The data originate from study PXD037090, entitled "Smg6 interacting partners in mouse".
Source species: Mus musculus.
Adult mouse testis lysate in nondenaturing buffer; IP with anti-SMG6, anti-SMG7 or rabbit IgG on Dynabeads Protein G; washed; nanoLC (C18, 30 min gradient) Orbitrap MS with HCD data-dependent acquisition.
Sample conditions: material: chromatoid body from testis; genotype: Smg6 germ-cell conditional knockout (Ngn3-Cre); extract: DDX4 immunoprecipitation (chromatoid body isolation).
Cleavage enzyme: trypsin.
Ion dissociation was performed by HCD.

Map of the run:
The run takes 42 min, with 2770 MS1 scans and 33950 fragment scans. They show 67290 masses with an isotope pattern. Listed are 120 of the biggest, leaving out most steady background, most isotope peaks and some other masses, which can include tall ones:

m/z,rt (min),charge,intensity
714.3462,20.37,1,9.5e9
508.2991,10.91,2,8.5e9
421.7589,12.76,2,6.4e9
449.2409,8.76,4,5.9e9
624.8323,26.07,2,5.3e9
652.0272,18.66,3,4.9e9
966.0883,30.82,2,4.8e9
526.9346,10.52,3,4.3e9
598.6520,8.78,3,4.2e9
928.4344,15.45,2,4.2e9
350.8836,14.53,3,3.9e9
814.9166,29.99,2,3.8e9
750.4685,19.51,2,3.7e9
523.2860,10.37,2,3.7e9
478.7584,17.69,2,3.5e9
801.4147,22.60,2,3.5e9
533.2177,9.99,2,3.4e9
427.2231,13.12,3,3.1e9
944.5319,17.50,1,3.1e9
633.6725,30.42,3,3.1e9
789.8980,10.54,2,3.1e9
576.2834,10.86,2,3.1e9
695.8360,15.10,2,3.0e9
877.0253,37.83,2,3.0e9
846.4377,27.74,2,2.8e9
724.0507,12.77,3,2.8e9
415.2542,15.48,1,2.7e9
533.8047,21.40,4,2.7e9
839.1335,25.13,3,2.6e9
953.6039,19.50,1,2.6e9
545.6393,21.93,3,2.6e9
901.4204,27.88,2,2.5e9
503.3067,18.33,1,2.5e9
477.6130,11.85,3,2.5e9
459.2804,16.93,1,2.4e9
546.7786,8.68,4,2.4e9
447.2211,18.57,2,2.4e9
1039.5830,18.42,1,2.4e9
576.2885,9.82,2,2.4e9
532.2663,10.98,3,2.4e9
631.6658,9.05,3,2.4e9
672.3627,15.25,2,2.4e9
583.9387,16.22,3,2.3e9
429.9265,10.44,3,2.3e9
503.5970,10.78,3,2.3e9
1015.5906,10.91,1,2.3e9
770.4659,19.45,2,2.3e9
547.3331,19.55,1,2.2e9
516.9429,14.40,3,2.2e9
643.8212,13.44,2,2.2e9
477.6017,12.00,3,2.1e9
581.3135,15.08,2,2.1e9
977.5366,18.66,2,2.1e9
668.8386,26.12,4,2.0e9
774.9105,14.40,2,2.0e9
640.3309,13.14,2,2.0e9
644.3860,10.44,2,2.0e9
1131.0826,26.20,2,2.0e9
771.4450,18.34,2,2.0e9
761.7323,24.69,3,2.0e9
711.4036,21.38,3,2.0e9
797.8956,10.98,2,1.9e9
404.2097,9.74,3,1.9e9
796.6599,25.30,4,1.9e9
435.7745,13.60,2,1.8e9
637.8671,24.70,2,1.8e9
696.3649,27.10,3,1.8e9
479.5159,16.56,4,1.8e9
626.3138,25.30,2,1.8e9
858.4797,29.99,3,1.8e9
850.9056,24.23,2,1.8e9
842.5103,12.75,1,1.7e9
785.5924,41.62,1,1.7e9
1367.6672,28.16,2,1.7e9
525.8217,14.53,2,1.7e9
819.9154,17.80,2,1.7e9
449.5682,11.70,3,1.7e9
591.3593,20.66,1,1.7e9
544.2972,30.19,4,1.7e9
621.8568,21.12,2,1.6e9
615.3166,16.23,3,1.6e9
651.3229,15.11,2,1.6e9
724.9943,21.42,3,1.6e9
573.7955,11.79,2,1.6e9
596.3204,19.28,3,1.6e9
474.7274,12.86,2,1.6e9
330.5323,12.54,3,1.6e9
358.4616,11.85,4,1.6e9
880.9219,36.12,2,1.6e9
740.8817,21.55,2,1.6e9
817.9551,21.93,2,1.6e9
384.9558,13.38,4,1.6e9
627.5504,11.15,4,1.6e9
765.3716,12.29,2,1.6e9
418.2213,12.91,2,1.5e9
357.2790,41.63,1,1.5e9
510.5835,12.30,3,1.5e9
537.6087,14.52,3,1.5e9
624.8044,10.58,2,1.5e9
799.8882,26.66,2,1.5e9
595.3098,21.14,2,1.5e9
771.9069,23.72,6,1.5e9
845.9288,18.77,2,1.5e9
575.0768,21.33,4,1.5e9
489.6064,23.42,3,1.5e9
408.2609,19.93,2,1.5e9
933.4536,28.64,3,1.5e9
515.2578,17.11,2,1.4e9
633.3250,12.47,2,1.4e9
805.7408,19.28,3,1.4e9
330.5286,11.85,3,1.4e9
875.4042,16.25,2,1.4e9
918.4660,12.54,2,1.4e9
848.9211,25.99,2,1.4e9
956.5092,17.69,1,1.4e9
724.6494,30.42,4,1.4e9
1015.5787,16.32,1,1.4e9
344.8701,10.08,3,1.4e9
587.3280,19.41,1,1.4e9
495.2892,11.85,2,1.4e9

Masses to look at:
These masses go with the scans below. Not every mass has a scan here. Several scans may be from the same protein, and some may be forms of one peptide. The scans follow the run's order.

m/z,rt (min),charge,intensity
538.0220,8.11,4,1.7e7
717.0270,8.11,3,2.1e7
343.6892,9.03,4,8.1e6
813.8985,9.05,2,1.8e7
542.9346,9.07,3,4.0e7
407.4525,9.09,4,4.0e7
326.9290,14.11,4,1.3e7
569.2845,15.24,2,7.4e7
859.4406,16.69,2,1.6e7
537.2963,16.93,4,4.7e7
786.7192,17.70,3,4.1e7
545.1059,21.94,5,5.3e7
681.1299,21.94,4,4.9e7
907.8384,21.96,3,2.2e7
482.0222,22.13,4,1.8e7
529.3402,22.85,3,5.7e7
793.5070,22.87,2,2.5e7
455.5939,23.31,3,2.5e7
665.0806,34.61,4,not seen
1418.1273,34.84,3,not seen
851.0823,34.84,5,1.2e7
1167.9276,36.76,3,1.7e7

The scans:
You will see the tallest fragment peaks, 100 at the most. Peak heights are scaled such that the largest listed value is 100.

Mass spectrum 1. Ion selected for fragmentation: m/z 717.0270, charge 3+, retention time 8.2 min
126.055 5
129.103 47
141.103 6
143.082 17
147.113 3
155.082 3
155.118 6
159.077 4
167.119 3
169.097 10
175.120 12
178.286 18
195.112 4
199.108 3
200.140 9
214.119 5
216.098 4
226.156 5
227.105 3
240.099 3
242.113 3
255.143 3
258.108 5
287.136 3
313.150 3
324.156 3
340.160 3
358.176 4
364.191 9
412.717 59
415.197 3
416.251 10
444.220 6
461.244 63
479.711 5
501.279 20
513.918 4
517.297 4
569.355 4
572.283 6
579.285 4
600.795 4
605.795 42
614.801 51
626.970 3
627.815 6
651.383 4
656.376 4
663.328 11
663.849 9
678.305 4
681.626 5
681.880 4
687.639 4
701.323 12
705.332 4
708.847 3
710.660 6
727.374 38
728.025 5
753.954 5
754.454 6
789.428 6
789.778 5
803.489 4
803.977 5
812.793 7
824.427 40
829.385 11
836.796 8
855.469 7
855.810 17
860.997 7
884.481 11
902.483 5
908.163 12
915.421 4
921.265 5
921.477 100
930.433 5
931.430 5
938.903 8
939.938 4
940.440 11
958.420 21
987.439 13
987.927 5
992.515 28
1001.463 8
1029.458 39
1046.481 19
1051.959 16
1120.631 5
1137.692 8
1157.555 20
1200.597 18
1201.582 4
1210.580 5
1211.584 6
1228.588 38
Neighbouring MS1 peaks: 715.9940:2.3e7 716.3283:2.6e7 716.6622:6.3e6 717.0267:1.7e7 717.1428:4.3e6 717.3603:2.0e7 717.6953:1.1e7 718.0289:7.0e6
ID: SRAEQEQEAKAPPPEPGATR
Chance of being right: 99%
From: Ran-binding protein 3 (Ranbp3, Q9CT10)
Peak identities: y1 = 175.12, y5 = 501.28, y7 = 727.37, y7^2 = 364.19, y8 = 824.43, y8^2 = 412.72, y9 = 921.48, y9^2 = 461.24, y10 = 992.52, b4 = 444.22, b5 = 572.28, b6 = 701.32, b7 = 829.39, b7^2 = 415.20, b8 = 958.42, b8^2 = 479.71, b9 = 1029.46, b10 = 1157.56, b10^2 = 579.29, b11 = 1228.59, b11^2 = 614.80, b12^2 = 663.33, b11-18 = 1210.58, b11-18^2 = 605.80, a8 = 930.43, a9 = 1001.46, a11 = 1200.60, int. AP-28 = 141.10, int. PG = 155.08, int. PP-28 = 167.12, int. AP = 169.10, int. PP = 195.11, int. PE-28 = 199.11, int. AK = 200.14, int. PE = 227.11, int. EQ-18 = 240.10, int. EQ = 258.11, int. PPE = 324.16, a8 iso1 = 931.43, b11-18 iso1 = 1211.58

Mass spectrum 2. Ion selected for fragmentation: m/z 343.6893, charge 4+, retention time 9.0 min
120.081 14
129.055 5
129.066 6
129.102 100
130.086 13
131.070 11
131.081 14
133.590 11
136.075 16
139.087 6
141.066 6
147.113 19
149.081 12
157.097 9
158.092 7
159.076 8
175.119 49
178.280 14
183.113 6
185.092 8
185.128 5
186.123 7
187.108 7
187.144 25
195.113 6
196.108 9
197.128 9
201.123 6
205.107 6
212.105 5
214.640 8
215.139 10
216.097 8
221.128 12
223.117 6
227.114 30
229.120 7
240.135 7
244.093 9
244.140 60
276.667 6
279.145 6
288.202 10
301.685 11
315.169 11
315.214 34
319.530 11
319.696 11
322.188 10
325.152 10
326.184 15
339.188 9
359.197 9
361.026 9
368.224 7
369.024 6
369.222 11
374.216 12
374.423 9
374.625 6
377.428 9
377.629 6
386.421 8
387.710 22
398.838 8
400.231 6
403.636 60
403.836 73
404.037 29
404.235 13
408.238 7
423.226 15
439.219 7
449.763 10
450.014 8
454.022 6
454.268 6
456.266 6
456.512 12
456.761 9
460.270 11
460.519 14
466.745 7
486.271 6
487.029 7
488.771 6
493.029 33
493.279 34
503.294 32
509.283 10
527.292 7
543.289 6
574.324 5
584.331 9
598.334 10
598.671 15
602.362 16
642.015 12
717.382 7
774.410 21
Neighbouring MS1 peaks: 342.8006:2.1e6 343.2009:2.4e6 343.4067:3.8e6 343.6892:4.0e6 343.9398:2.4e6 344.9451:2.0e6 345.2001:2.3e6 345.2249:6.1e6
ID: SRVPSAGDVERAK
Chance of being right: 99%
From: Mitochondrial import receptor subunit TOM34 (Tomm34, Q9CYG7)
Peak identities: y1 = 147.11, y4 = 503.29, y5 = 602.36, y5^2 = 301.69, y6 = 717.38, y6^2 = 359.20, y7 = 774.41, y7^2 = 387.71, y8^2 = 423.23, y9^2 = 466.75, b2 = 244.14, b5 = 527.29, b6 = 598.33, y1-18 = 129.10, y1-17 = 130.09, y2-17 = 201.12, y4-17 = 486.27, b2-17 = 227.11, b3-17 = 326.18, b5-18 = 509.28, a3 = 315.21, precursor-18^4 = 339.19, int. SAG = 216.10, int. AGD = 244.09

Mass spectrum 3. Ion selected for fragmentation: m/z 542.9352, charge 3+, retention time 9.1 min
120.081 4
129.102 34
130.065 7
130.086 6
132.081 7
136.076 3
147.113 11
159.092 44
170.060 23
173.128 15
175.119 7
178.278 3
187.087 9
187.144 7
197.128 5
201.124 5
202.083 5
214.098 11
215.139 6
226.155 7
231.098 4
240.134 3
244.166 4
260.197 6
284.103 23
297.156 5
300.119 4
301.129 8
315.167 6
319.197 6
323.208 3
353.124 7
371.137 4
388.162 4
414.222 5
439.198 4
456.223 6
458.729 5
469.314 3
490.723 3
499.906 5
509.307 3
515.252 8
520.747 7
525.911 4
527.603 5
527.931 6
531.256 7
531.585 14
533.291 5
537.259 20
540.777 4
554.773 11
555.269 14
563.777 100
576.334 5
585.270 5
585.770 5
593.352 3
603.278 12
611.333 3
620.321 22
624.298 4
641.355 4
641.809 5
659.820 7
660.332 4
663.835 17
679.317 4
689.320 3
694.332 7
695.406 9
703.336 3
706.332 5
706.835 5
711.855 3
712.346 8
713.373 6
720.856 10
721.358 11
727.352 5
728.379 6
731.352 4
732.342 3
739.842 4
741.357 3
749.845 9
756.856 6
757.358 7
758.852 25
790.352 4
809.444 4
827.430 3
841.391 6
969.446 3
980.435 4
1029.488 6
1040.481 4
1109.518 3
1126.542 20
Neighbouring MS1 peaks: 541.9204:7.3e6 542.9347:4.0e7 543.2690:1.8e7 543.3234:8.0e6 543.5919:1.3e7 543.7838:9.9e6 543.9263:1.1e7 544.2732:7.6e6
ID: WNSLPSDNHKETAK
Chance of being right: 99%
From: Mitochondrial import receptor subunit TOM34 (Tomm34, Q9CYG7)
Peak identities: y1 = 147.11, y3 = 319.20, y5 = 576.33, y7 = 827.43, y7^2 = 414.22, y9 = 1029.49, y9^2 = 515.25, y10 = 1126.54, y10^2 = 563.78, y11^2 = 620.32, y12^2 = 663.84, y13^2 = 720.86, b2 = 301.13, b3 = 388.16, y1-18 = 129.10, y1-17 = 130.09, y2-17 = 201.12, y10-17 = 1109.52, y10-18^2 = 554.77, y10-17^2 = 555.27, y13-18^2 = 711.86, y13-17^2 = 712.35, b2-17 = 284.10, b3-17 = 371.14, precursor-17^3 = 537.26, int. NS = 202.08, int. ET = 231.10, int. NSL-18 = 297.16, int. PSD = 300.12, int. NSL = 315.17, int. PSDNHK = 679.32, Imm-W = 159.09, y13^2 iso1 = 721.36

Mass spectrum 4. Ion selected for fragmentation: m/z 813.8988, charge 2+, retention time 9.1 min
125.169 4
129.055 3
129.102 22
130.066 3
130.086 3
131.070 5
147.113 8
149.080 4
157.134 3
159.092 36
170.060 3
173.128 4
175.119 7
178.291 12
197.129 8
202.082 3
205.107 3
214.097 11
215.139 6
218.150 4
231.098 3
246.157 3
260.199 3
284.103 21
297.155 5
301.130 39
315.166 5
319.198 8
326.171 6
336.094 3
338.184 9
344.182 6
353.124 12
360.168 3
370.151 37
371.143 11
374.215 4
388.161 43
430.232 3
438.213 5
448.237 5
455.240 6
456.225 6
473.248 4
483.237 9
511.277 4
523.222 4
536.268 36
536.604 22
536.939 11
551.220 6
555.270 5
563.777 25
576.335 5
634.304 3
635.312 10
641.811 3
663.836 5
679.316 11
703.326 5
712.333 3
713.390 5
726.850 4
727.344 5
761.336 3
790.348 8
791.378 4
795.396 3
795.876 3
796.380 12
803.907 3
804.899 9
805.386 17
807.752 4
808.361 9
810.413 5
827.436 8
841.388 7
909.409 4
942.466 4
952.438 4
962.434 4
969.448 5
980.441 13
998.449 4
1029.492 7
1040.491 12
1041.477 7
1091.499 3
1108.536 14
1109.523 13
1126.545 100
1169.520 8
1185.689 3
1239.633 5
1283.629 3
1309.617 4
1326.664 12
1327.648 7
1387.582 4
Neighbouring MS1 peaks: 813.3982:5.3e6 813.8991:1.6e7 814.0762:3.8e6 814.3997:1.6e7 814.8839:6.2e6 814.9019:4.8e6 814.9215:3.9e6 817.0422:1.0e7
The same neutral mass as scan 3, in a different charge state and at about the same time. Shared peaks include scan 3's y1, y3, y5, y7, y9, y10, y10^2 and y12^2.
ID: WNSLPSDNHKETAK
Chance of being right: 99%
From: Mitochondrial import receptor subunit TOM34 (Tomm34, Q9CYG7)
Peak identities: y1 = 147.11, y2 = 218.15, y3 = 319.20, y4 = 448.24, y5 = 576.34, y6 = 713.39, y7 = 827.44, y8 = 942.47, y9 = 1029.49, y10 = 1126.55, y10^2 = 563.78, y11 = 1239.63, y12 = 1326.66, y12^2 = 663.84, b2 = 301.13, b3 = 388.16, y1-18 = 129.10, y1-17 = 130.09, y4-18 = 430.23, y7-17 = 810.41, y10-18 = 1108.54, y10-17 = 1109.52, b2-17 = 284.10, b3-18 = 370.15, b4-18 = 483.24, a3 = 360.17, precursor-18^2 = 804.90, precursor-17^2 = 805.39, int. NS = 202.08, int. ET = 231.10, int. NSL-18 = 297.16, int. NSL = 315.17, int. PSDNH = 551.22, int. PSDNHK = 679.32, Imm-W = 159.09

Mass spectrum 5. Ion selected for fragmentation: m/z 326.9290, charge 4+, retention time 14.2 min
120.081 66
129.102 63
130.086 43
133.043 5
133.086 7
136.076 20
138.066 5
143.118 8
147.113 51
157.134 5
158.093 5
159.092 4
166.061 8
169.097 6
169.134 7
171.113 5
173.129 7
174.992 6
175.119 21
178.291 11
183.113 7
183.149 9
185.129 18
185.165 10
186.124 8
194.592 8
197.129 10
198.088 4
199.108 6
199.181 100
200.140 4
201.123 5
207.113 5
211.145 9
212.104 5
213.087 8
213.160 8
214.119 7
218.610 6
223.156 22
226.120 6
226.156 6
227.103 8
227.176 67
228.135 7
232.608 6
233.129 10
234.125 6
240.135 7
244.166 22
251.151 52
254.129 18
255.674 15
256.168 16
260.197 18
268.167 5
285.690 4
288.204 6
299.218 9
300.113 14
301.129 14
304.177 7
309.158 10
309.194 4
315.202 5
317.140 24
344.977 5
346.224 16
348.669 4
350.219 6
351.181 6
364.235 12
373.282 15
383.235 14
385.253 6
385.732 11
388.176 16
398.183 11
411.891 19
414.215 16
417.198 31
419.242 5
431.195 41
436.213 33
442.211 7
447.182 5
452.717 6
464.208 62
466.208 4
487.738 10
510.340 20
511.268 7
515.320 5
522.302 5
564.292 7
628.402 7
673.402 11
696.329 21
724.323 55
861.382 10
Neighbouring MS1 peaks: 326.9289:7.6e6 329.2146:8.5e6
ID: AC(cam)RFPYHLIK
Chance of being right: 99%
From: Gametocyte-specific factor 1 (Gtsf1, Q9DAN6)
Peak identities: y1 = 147.11, y2 = 260.20, y3 = 373.28, y4 = 510.34, y4^2 = 255.67, y5 = 673.40, y6^2 = 385.73, y9^3 = 411.89, b3 = 388.18, b3^2 = 194.59, b6^2 = 398.18, y1-18 = 129.10, y1-17 = 130.09, int. HLI = 364.24, int. YHL = 414.22, int. C(cam)RF = 464.21, int. PYHL = 511.27, int. RFPY = 564.29, Imm-F = 120.08, Imm-C(cam) = 133.04, Imm-Y = 136.08

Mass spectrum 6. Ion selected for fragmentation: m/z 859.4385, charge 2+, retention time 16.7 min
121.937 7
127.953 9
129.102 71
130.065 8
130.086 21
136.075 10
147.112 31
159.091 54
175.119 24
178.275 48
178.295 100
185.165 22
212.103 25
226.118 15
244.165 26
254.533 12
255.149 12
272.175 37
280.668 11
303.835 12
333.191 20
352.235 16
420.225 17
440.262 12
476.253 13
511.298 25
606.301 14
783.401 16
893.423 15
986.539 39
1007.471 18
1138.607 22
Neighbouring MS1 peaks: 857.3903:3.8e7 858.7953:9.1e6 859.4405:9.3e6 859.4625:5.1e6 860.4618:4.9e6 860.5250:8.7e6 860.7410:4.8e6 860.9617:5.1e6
ID: KLQNQVNGTEWSWK
Chance of being right: 90%
From: Exportin-1 (Xpo1, Q6P5F9)
Peak identities: y1 = 147.11, y2 = 333.19, y3 = 420.23, y4 = 606.30, y7 = 893.42, y8 = 1007.47, y1-18 = 129.10, y1-17 = 130.09, b3-18 = 352.24, Imm-W = 159.09

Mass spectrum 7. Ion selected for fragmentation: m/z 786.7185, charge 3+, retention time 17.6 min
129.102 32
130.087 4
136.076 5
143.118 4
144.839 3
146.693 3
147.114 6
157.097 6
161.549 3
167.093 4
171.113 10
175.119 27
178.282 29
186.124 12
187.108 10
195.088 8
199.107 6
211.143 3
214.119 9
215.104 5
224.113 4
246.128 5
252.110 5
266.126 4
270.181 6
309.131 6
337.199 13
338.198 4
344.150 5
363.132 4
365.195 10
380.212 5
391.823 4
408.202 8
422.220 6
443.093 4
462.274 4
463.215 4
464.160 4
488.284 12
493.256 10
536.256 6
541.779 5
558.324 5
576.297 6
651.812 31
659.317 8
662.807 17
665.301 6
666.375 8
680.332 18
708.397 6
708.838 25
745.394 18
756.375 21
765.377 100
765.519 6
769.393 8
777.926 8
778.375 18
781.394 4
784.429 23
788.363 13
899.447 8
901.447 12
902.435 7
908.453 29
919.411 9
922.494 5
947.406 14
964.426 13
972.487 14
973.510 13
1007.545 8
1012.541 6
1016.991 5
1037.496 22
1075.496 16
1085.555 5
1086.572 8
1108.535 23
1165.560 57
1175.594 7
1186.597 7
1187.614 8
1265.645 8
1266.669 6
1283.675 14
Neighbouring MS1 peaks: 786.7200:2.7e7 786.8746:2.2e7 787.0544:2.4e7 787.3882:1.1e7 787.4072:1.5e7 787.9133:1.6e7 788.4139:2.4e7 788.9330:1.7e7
ID: C(cam)LDRDESAKPTLALEYTYGR
Chance of being right: 90%
From: Cytoplasmic dynein 2 light intermediate chain 1 (Dync2li1, Q8K0T2)
Peak identities: y1 = 175.12, y5 = 659.32, y6 = 788.36, y7 = 901.45, y8 = 972.49, y9 = 1085.56, y10 = 1186.60, y11 = 1283.68, b8 = 947.41, b9 = 1075.50, y11-18 = 1265.65, y11-17 = 1266.67, a2 = 246.13, Imm-Y = 136.08

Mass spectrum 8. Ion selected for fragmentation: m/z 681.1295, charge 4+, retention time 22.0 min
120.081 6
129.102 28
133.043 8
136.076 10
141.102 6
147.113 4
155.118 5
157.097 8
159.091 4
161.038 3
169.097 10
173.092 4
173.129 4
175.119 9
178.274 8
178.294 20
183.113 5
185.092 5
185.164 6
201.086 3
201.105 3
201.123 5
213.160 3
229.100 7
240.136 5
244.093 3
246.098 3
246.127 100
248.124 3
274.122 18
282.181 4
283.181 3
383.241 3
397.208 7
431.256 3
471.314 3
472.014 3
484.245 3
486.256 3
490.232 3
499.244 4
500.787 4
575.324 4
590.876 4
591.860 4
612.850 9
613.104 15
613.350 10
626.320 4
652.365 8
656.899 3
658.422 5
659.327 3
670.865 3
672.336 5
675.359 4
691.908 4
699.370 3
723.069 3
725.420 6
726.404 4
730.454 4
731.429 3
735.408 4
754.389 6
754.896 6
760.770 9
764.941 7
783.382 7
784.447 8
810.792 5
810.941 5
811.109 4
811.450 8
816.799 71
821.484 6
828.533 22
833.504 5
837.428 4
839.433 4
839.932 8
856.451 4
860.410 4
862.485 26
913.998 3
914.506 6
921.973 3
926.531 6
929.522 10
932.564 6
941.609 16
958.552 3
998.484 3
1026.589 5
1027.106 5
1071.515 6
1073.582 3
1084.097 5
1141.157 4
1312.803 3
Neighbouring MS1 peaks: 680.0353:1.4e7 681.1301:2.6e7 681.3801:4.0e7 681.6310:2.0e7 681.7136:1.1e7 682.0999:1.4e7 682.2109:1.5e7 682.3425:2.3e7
ID: C(cam)IPALDSLKPANEDQKIGIEIIKR
Chance of being right: 99%
From: 60 kDa heat shock protein, mitochondrial (Hspd1, P63038)
Peak identities: y1 = 175.12, y5 = 658.42, y7 = 828.53, y8 = 941.61, y8^2 = 471.31, y11 = 1312.80, y11^2 = 656.90, y15^2 = 862.49, y15^3 = 575.32, y16^2 = 926.53, y18^2 = 1026.59, y19^2 = 1084.10, y19^3 = 723.07, y20^3 = 760.77, y21^3 = 784.45, y22^3 = 816.80, y22^4 = 612.85, b2 = 274.12, y10-17^2 = 590.88, a1 = 133.04, a2 = 246.13, int. PA-28 = 141.10, int. PA = 169.10, int. SL-28 = 173.13, int. SL-18 = 183.11, int. SL = 201.12, int. NE = 244.09, int. IPA = 282.18, int. PALD = 397.21, y22^4 iso1 = 613.10, y22^4 iso2 = 613.35

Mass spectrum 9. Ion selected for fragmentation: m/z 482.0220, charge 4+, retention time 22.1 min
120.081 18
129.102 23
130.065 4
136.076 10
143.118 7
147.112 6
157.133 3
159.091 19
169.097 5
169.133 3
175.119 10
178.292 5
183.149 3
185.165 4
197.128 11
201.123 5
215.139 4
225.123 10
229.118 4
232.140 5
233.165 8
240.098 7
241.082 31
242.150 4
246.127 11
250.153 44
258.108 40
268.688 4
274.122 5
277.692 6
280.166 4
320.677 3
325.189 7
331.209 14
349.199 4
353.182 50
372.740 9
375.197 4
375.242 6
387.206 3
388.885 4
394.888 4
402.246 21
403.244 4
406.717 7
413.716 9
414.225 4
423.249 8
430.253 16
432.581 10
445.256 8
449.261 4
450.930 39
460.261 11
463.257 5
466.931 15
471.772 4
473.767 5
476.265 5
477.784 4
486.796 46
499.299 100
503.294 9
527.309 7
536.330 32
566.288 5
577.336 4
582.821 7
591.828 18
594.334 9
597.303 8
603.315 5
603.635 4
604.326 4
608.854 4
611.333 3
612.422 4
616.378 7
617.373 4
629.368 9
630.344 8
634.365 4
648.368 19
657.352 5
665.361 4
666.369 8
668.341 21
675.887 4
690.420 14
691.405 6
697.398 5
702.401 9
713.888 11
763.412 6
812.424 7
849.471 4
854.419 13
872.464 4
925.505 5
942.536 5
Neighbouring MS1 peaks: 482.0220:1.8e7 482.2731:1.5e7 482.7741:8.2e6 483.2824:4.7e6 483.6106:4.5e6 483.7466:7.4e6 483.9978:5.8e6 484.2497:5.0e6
ID: RKPSLDDLKELMPAVGR
Chance of being right: 99%
From: Probable E3 ubiquitin-protein ligase HERC4 (Herc4, Q6PAV2)
Peak identities: y1 = 175.12, y2 = 232.14, y3 = 331.21, y4 = 402.25, y5 = 499.30, y5^2 = 250.15, y6 = 630.34, y8 = 872.46, b6 = 697.40, b6^2 = 349.20, b7 = 812.42, b7^2 = 406.72, b8 = 925.51, b8^2 = 463.26, b9^2 = 527.31, b10^2 = 591.83, b10^3 = 394.89, b11^2 = 648.37, b11^3 = 432.58, b12^2 = 713.89, b12^3 = 476.27, y14-18^2 = 763.41, b10-18^2 = 582.82, int. PAVG = 325.19

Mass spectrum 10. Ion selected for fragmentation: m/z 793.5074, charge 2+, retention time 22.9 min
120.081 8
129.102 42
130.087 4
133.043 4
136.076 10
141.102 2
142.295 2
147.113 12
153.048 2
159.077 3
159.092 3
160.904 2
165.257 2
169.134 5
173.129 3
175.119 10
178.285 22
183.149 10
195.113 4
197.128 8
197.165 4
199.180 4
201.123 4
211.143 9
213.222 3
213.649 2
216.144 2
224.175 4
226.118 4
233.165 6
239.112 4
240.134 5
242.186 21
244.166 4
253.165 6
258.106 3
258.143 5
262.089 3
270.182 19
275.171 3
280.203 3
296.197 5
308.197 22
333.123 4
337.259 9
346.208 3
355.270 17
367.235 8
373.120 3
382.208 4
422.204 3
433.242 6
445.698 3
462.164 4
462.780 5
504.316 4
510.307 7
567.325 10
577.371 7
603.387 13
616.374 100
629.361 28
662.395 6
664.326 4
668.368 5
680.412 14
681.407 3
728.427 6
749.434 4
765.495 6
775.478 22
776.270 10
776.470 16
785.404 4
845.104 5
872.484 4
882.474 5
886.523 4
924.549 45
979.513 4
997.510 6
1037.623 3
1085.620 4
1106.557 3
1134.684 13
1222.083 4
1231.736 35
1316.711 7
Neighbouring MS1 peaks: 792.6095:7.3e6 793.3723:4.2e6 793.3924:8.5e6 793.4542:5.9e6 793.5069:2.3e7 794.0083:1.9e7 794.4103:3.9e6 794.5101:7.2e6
ID: LKLPPIPVVPVSAQK
Chance of being right: 99%
From: Mitochondrial import receptor subunit TOM34 (Tomm34, Q9CYG7)
Peak identities: y1 = 147.11, y2 = 275.17, y3 = 346.21, y4 = 433.24, y6 = 629.36, y7 = 728.43, y9 = 924.55, y9^2 = 462.78, y11 = 1134.68, y12 = 1231.74, y12^2 = 616.37, b2 = 242.19, b3 = 355.27, y1-18 = 129.10, y1-17 = 130.09, y2-17 = 258.14, b2-18 = 224.18, b3-18 = 337.26, int. SA = 159.08, int. PV-28 = 169.13, int. LP-28 = 183.15, int. PP = 195.11, int. PV = 197.13, int. LP = 211.14, int. PVV = 296.20, int. LPP = 308.20, int. PPIPV = 504.32, int. PPIPVV = 603.39

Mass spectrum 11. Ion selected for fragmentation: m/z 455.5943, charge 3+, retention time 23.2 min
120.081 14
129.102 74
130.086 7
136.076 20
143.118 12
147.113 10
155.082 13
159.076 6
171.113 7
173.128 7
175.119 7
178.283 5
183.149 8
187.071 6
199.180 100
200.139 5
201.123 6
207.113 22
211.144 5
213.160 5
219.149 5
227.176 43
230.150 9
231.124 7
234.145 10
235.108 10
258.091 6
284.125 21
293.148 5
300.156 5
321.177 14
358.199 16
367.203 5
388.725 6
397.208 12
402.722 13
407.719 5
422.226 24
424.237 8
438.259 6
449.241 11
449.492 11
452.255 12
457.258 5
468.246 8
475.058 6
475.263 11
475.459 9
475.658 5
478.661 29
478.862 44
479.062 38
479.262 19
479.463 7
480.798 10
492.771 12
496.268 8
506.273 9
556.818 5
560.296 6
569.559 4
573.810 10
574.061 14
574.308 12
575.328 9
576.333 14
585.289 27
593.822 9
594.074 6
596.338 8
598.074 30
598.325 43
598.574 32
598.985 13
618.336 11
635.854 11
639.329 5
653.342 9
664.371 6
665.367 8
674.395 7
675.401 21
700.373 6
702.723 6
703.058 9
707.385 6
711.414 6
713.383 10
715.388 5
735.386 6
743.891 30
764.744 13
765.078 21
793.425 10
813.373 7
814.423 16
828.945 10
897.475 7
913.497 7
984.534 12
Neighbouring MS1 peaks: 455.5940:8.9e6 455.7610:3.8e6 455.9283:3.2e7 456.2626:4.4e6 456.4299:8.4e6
ID: LPQIVNFRYSK
Chance of being right: 90%
From: Coiled-coil domain containing 168 (Ccdc168, A0A571BEV2)
Peak identities: y1 = 147.11, y2 = 234.15, y3 = 397.21, y5 = 700.37, y6 = 814.42, y6^2 = 407.72, y7 = 913.50, b2 = 211.14, y1-18 = 129.10, y1-17 = 130.09, a2 = 183.15, Imm-F = 120.08, Imm-Y = 136.08

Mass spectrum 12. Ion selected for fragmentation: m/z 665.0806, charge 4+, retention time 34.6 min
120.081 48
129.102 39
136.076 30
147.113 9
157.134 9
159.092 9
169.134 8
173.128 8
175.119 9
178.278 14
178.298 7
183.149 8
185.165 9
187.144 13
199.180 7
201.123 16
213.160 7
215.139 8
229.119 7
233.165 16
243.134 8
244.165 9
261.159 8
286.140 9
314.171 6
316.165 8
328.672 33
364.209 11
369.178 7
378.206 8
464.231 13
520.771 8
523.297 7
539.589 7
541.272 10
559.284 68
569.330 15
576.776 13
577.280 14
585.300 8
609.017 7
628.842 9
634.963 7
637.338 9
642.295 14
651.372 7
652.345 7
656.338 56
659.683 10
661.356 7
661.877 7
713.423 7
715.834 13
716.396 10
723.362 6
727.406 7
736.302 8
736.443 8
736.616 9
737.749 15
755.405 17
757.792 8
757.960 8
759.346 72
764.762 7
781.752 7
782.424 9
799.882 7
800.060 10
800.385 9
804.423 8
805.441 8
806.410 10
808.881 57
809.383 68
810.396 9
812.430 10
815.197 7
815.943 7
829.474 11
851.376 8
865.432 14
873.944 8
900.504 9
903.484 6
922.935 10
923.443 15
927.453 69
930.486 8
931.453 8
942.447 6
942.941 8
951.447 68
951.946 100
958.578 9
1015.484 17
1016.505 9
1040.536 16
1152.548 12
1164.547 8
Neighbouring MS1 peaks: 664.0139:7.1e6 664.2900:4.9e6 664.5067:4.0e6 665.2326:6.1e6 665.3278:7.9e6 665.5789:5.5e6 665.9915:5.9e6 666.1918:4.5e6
ID: SRVTDPVGDIVSFMHSFEEKYGR via the M+1 peak
Chance of being right: 99%
From: FAS-associated factor 2 (Faf2, Q3TDN2)
Peak identities: y1 = 175.12, y4 = 523.30, y5 = 652.35, y8 = 1015.48, y9 = 1152.55, y9^2 = 576.78, y10^2 = 642.30, y11^2 = 715.83, y12^2 = 759.35, y13^2 = 808.88, y13^3 = 539.59, y14^3 = 577.28, y15^2 = 922.94, y16^2 = 951.45, b5 = 559.28, b6 = 656.34, b6^2 = 328.67, b7 = 755.41, b7^2 = 378.21, b8 = 812.43, b9 = 927.45, b9^2 = 464.23, b10 = 1040.54, b10^2 = 520.77, y13-18^2 = 799.88, y16-18^2 = 942.45, y16-17^2 = 942.94, b5-18 = 541.27, a7 = 727.41, int. VT-28 = 173.13, int. IV-28 = 185.17, int. VT = 201.12, int. IV = 213.16, int. DI = 229.12, int. GDI = 286.14, int. DPVG = 369.18, Imm-F = 120.08, Imm-Y = 136.08, y13-18^2 iso1 = 800.39, y13^2 iso1 = 809.38, y15^2 iso1 = 923.44, y16^2 iso1 = 951.95

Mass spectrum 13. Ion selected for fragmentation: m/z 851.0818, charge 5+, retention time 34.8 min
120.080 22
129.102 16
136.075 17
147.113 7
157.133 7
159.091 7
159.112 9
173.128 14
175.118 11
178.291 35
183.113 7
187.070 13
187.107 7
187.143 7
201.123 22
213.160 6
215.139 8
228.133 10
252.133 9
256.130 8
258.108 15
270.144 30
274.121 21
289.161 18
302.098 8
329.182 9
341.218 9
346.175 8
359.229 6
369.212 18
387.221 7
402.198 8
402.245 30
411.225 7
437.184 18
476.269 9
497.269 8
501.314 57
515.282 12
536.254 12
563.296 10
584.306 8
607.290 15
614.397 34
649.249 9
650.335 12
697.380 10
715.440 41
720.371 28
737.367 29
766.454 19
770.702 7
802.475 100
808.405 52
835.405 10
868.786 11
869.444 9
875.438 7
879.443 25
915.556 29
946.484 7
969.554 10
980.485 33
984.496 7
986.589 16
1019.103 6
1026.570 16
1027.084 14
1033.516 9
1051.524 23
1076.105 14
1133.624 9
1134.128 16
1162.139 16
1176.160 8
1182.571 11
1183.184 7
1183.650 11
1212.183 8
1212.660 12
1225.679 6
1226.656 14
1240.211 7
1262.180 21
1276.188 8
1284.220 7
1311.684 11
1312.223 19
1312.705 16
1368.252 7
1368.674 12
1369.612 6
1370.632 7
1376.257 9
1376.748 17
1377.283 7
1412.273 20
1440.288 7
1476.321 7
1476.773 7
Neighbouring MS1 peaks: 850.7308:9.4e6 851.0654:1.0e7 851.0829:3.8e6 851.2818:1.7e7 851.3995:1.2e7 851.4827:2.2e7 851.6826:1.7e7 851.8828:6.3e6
ID: ISSVQSIVPALEIANAHRKPLVIIAEDVDGEALSTLVLNR
Chance of being right: 90%
From: 60 kDa heat shock protein, mitochondrial (Hspd1, P63038)
Peak identities: y1 = 175.12, y2 = 289.16, y3 = 402.25, y4 = 501.31, y5 = 614.40, y6 = 715.44, y7 = 802.48, y8 = 915.56, y9 = 986.59, b2 = 201.12, b4 = 387.22, b5 = 515.28, b2-18 = 183.11, b3-18 = 270.14, b4-18 = 369.21, b5-18 = 497.27, b6-18 = 584.31, b7-18 = 697.38, a2 = 173.13, a4 = 359.23, int. GEA = 258.11, int. DGE = 302.10, int. QSI = 329.18, int. SSVQ = 402.20, int. PALE = 411.23
Probably co-isolated: LC(cam)YVALDFEQEMATAASSSSLEK, 3+, precursor 850.73. Ions: y1 = 147.11, b2 = 274.12, b3 = 437.18, y4 = 476.27, b4 = 536.25, b5 = 607.29, y6 = 650.34, b6 = 720.37, y7 = 737.37, y8 = 808.41, y9 = 879.44, y10 = 980.49, y11 = 1051.52, y12 = 1182.57

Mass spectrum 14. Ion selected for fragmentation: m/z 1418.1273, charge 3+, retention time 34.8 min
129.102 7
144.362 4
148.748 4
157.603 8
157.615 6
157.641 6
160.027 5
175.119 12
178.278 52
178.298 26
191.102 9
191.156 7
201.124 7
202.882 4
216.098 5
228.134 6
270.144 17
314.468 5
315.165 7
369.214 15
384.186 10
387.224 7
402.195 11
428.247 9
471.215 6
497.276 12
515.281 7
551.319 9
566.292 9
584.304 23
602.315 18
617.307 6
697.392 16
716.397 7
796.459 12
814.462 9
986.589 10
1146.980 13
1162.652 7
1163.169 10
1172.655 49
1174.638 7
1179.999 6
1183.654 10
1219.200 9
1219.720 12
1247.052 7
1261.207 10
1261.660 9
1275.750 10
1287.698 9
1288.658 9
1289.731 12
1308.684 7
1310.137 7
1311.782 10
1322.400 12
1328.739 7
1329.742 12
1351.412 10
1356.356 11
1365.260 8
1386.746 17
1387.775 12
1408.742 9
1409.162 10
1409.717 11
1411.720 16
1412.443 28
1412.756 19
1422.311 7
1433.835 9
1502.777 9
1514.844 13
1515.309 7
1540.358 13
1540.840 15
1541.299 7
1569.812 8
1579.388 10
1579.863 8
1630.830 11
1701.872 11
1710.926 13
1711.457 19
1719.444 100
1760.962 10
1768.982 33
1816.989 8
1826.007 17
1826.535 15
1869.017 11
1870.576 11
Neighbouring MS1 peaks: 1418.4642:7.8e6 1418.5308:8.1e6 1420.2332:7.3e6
ID: ISSVQSIVPALEIANAHRKPLVIIAEDVDGEALSTLVLNR via the M+1 peak
Chance of being right: 90%
From: 60 kDa heat shock protein, mitochondrial (Hspd1, P63038)
Peak identities: y1 = 175.12, y9 = 986.59, y11 = 1172.66, y12 = 1287.70, y13 = 1386.75, y15 = 1630.83, y16 = 1701.87, y23^2 = 1261.21, y24^2 = 1329.74, y25^2 = 1365.26, y26^2 = 1422.31, y32^2 = 1719.44, y35^2 = 1869.02, b2 = 201.12, b4 = 387.22, b5 = 515.28, b6 = 602.32, b8 = 814.46, b23^2 = 1219.20, b24^2 = 1275.75, b29^2 = 1540.36, b34^2 = 1768.98, y22-17^2 = 1174.64, y32-17^2 = 1710.93, y34-17^2 = 1816.99, b3-18 = 270.14, b4-18 = 369.21, b5-18 = 497.28, b6-18 = 584.30, b7-18 = 697.39, b8-18 = 796.46, int. QS = 216.10, int. VQ = 228.13, int. SVQ = 315.17, int. SSVQ = 402.20, int. VQSI = 428.25

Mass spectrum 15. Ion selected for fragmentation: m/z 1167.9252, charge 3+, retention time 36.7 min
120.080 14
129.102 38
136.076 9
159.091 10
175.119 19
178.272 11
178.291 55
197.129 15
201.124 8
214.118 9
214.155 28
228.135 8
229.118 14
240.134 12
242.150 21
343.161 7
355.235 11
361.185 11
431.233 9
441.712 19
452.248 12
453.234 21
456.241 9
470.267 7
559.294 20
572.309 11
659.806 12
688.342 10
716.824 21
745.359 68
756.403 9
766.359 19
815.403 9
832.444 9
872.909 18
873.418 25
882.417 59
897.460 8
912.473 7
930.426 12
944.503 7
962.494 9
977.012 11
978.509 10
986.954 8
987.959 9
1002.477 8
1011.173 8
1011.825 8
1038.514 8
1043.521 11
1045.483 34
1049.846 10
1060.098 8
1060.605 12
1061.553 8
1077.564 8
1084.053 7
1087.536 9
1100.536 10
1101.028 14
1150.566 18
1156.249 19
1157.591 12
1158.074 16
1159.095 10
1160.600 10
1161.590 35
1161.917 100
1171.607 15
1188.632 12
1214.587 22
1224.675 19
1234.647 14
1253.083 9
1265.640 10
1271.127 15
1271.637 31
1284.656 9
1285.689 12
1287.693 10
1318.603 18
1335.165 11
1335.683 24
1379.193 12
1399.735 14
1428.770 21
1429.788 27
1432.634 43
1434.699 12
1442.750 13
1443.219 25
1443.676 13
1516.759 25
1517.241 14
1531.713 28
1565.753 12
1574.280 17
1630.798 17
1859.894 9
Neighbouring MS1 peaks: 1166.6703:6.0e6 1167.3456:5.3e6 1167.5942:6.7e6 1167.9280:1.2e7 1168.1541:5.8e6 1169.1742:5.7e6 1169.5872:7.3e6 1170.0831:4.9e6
ID: QLLDFSQKLDINLLDNVVNC(cam)LYHGEGAQQR via the M+1 peak
Chance of being right: 65%
Could also be: QLLDFSQ(deam)KLDINLLDNVVNC(cam)LYHGEGAQQR 10%; QLLDFSQKLDIN(deam)LLDNVVNC(cam)LYHGEGAQQR 5%
From: Exportin-1 (Xpo1, Q6P5F9)
Peak identities (top candidate): y1 = 175.12, y3 = 431.23, y5 = 559.29, y6 = 688.34, y7 = 745.36, y8 = 882.42, y8^2 = 441.71, y9 = 1045.48, y11 = 1318.60, y11^2 = 659.81, y12 = 1432.63, y12^2 = 716.82, y13 = 1531.71, y13^2 = 766.36, y14 = 1630.80, y15^2 = 872.91, y16^2 = 930.43, y17^2 = 986.95, y18^2 = 1043.52, y19^2 = 1100.54, y21^2 = 1214.59, y22^2 = 1271.13, y23^2 = 1335.17, y25^2 = 1442.75, b2 = 242.15, b3 = 355.24, b4 = 470.27, b10 = 1188.63, b4-18 = 452.25, b4-17 = 453.23, b7-17 = 815.40, b10-17 = 1171.61, b13-17^2 = 756.40, b17-17^2 = 977.01, a2 = 214.16, precursor-18^3 = 1161.59, precursor-17^3 = 1161.92, int. LD-28 = 201.12, int. NV = 214.12, int. IN = 228.14, int. LD = 229.12, int. DIN = 343.16, Imm-F = 120.08, Imm-Y = 136.08, y15^2 iso1 = 873.42, y19^2 iso1 = 1101.03, y22^2 iso1 = 1271.64

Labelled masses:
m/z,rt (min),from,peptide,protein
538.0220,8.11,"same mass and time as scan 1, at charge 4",SRAEQEQEAKAPPPEPGATR,Ranbp3
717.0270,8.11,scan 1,SRAEQEQEAKAPPPEPGATR,Ranbp3
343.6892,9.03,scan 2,SRVPSAGDVERAK,Tomm34
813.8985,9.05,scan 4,WNSLPSDNHKETAK,Tomm34
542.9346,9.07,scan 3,WNSLPSDNHKETAK,Tomm34
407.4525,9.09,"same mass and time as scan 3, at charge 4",WNSLPSDNHKETAK,Tomm34
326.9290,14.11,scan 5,AC(cam)RFPYHLIK,Gtsf1
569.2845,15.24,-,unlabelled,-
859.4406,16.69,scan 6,KLQNQVNGTEWSWK,Xpo1
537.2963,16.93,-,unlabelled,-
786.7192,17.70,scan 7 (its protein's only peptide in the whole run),C(cam)LDRDESAKPTLALEYTYGR,Dync2li1 (rests on one peptide)
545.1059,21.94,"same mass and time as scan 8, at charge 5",C(cam)IPALDSLKPANEDQKIGIEIIKR,Hspd1
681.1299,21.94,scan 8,C(cam)IPALDSLKPANEDQKIGIEIIKR,Hspd1
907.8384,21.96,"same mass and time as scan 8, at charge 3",C(cam)IPALDSLKPANEDQKIGIEIIKR,Hspd1
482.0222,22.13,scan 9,RKPSLDDLKELMPAVGR,Herc4
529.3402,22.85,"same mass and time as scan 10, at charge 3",LKLPPIPVVPVSAQK,Tomm34
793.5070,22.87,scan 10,LKLPPIPVVPVSAQK,Tomm34
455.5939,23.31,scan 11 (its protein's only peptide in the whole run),LPQIVNFRYSK,Ccdc168 (rests on one peptide)
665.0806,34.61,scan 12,SRVTDPVGDIVSFMHSFEEKYGR via the M+1 peak,Faf2
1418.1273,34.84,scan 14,ISSVQSIVPALEIANAHRKPLVIIAEDVDGEALSTLVLNR via the M+1 peak,Hspd1
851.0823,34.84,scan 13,ISSVQSIVPALEIANAHRKPLVIIAEDVDGEALSTLVLNR,Hspd1
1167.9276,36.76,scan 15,QLLDFSQKLDINLLDNVVNC(cam)LYHGEGAQQR via the M+1 peak (modification uncertain),Xpo1

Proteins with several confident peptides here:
- Scans 2, 3, 4 and 10: 3 peptides of Mitochondrial import receptor subunit TOM34 (Tomm34, Q9CYG7). These scans cover residues 142-156, 158-171 and 182-194 of its 309 residues.
- Scans 6 and 15: 2 peptides of Exportin-1 (Xpo1, Q6P5F9). These scans cover residues 15-44 and 479-492 of its 1071 residues.
- Scans 8, 13 and 14: 2 peptides of 60 kDa heat shock protein, mitochondrial (Hspd1, P63038). These scans cover residues 251-290 and 447-470 of its 573 residues.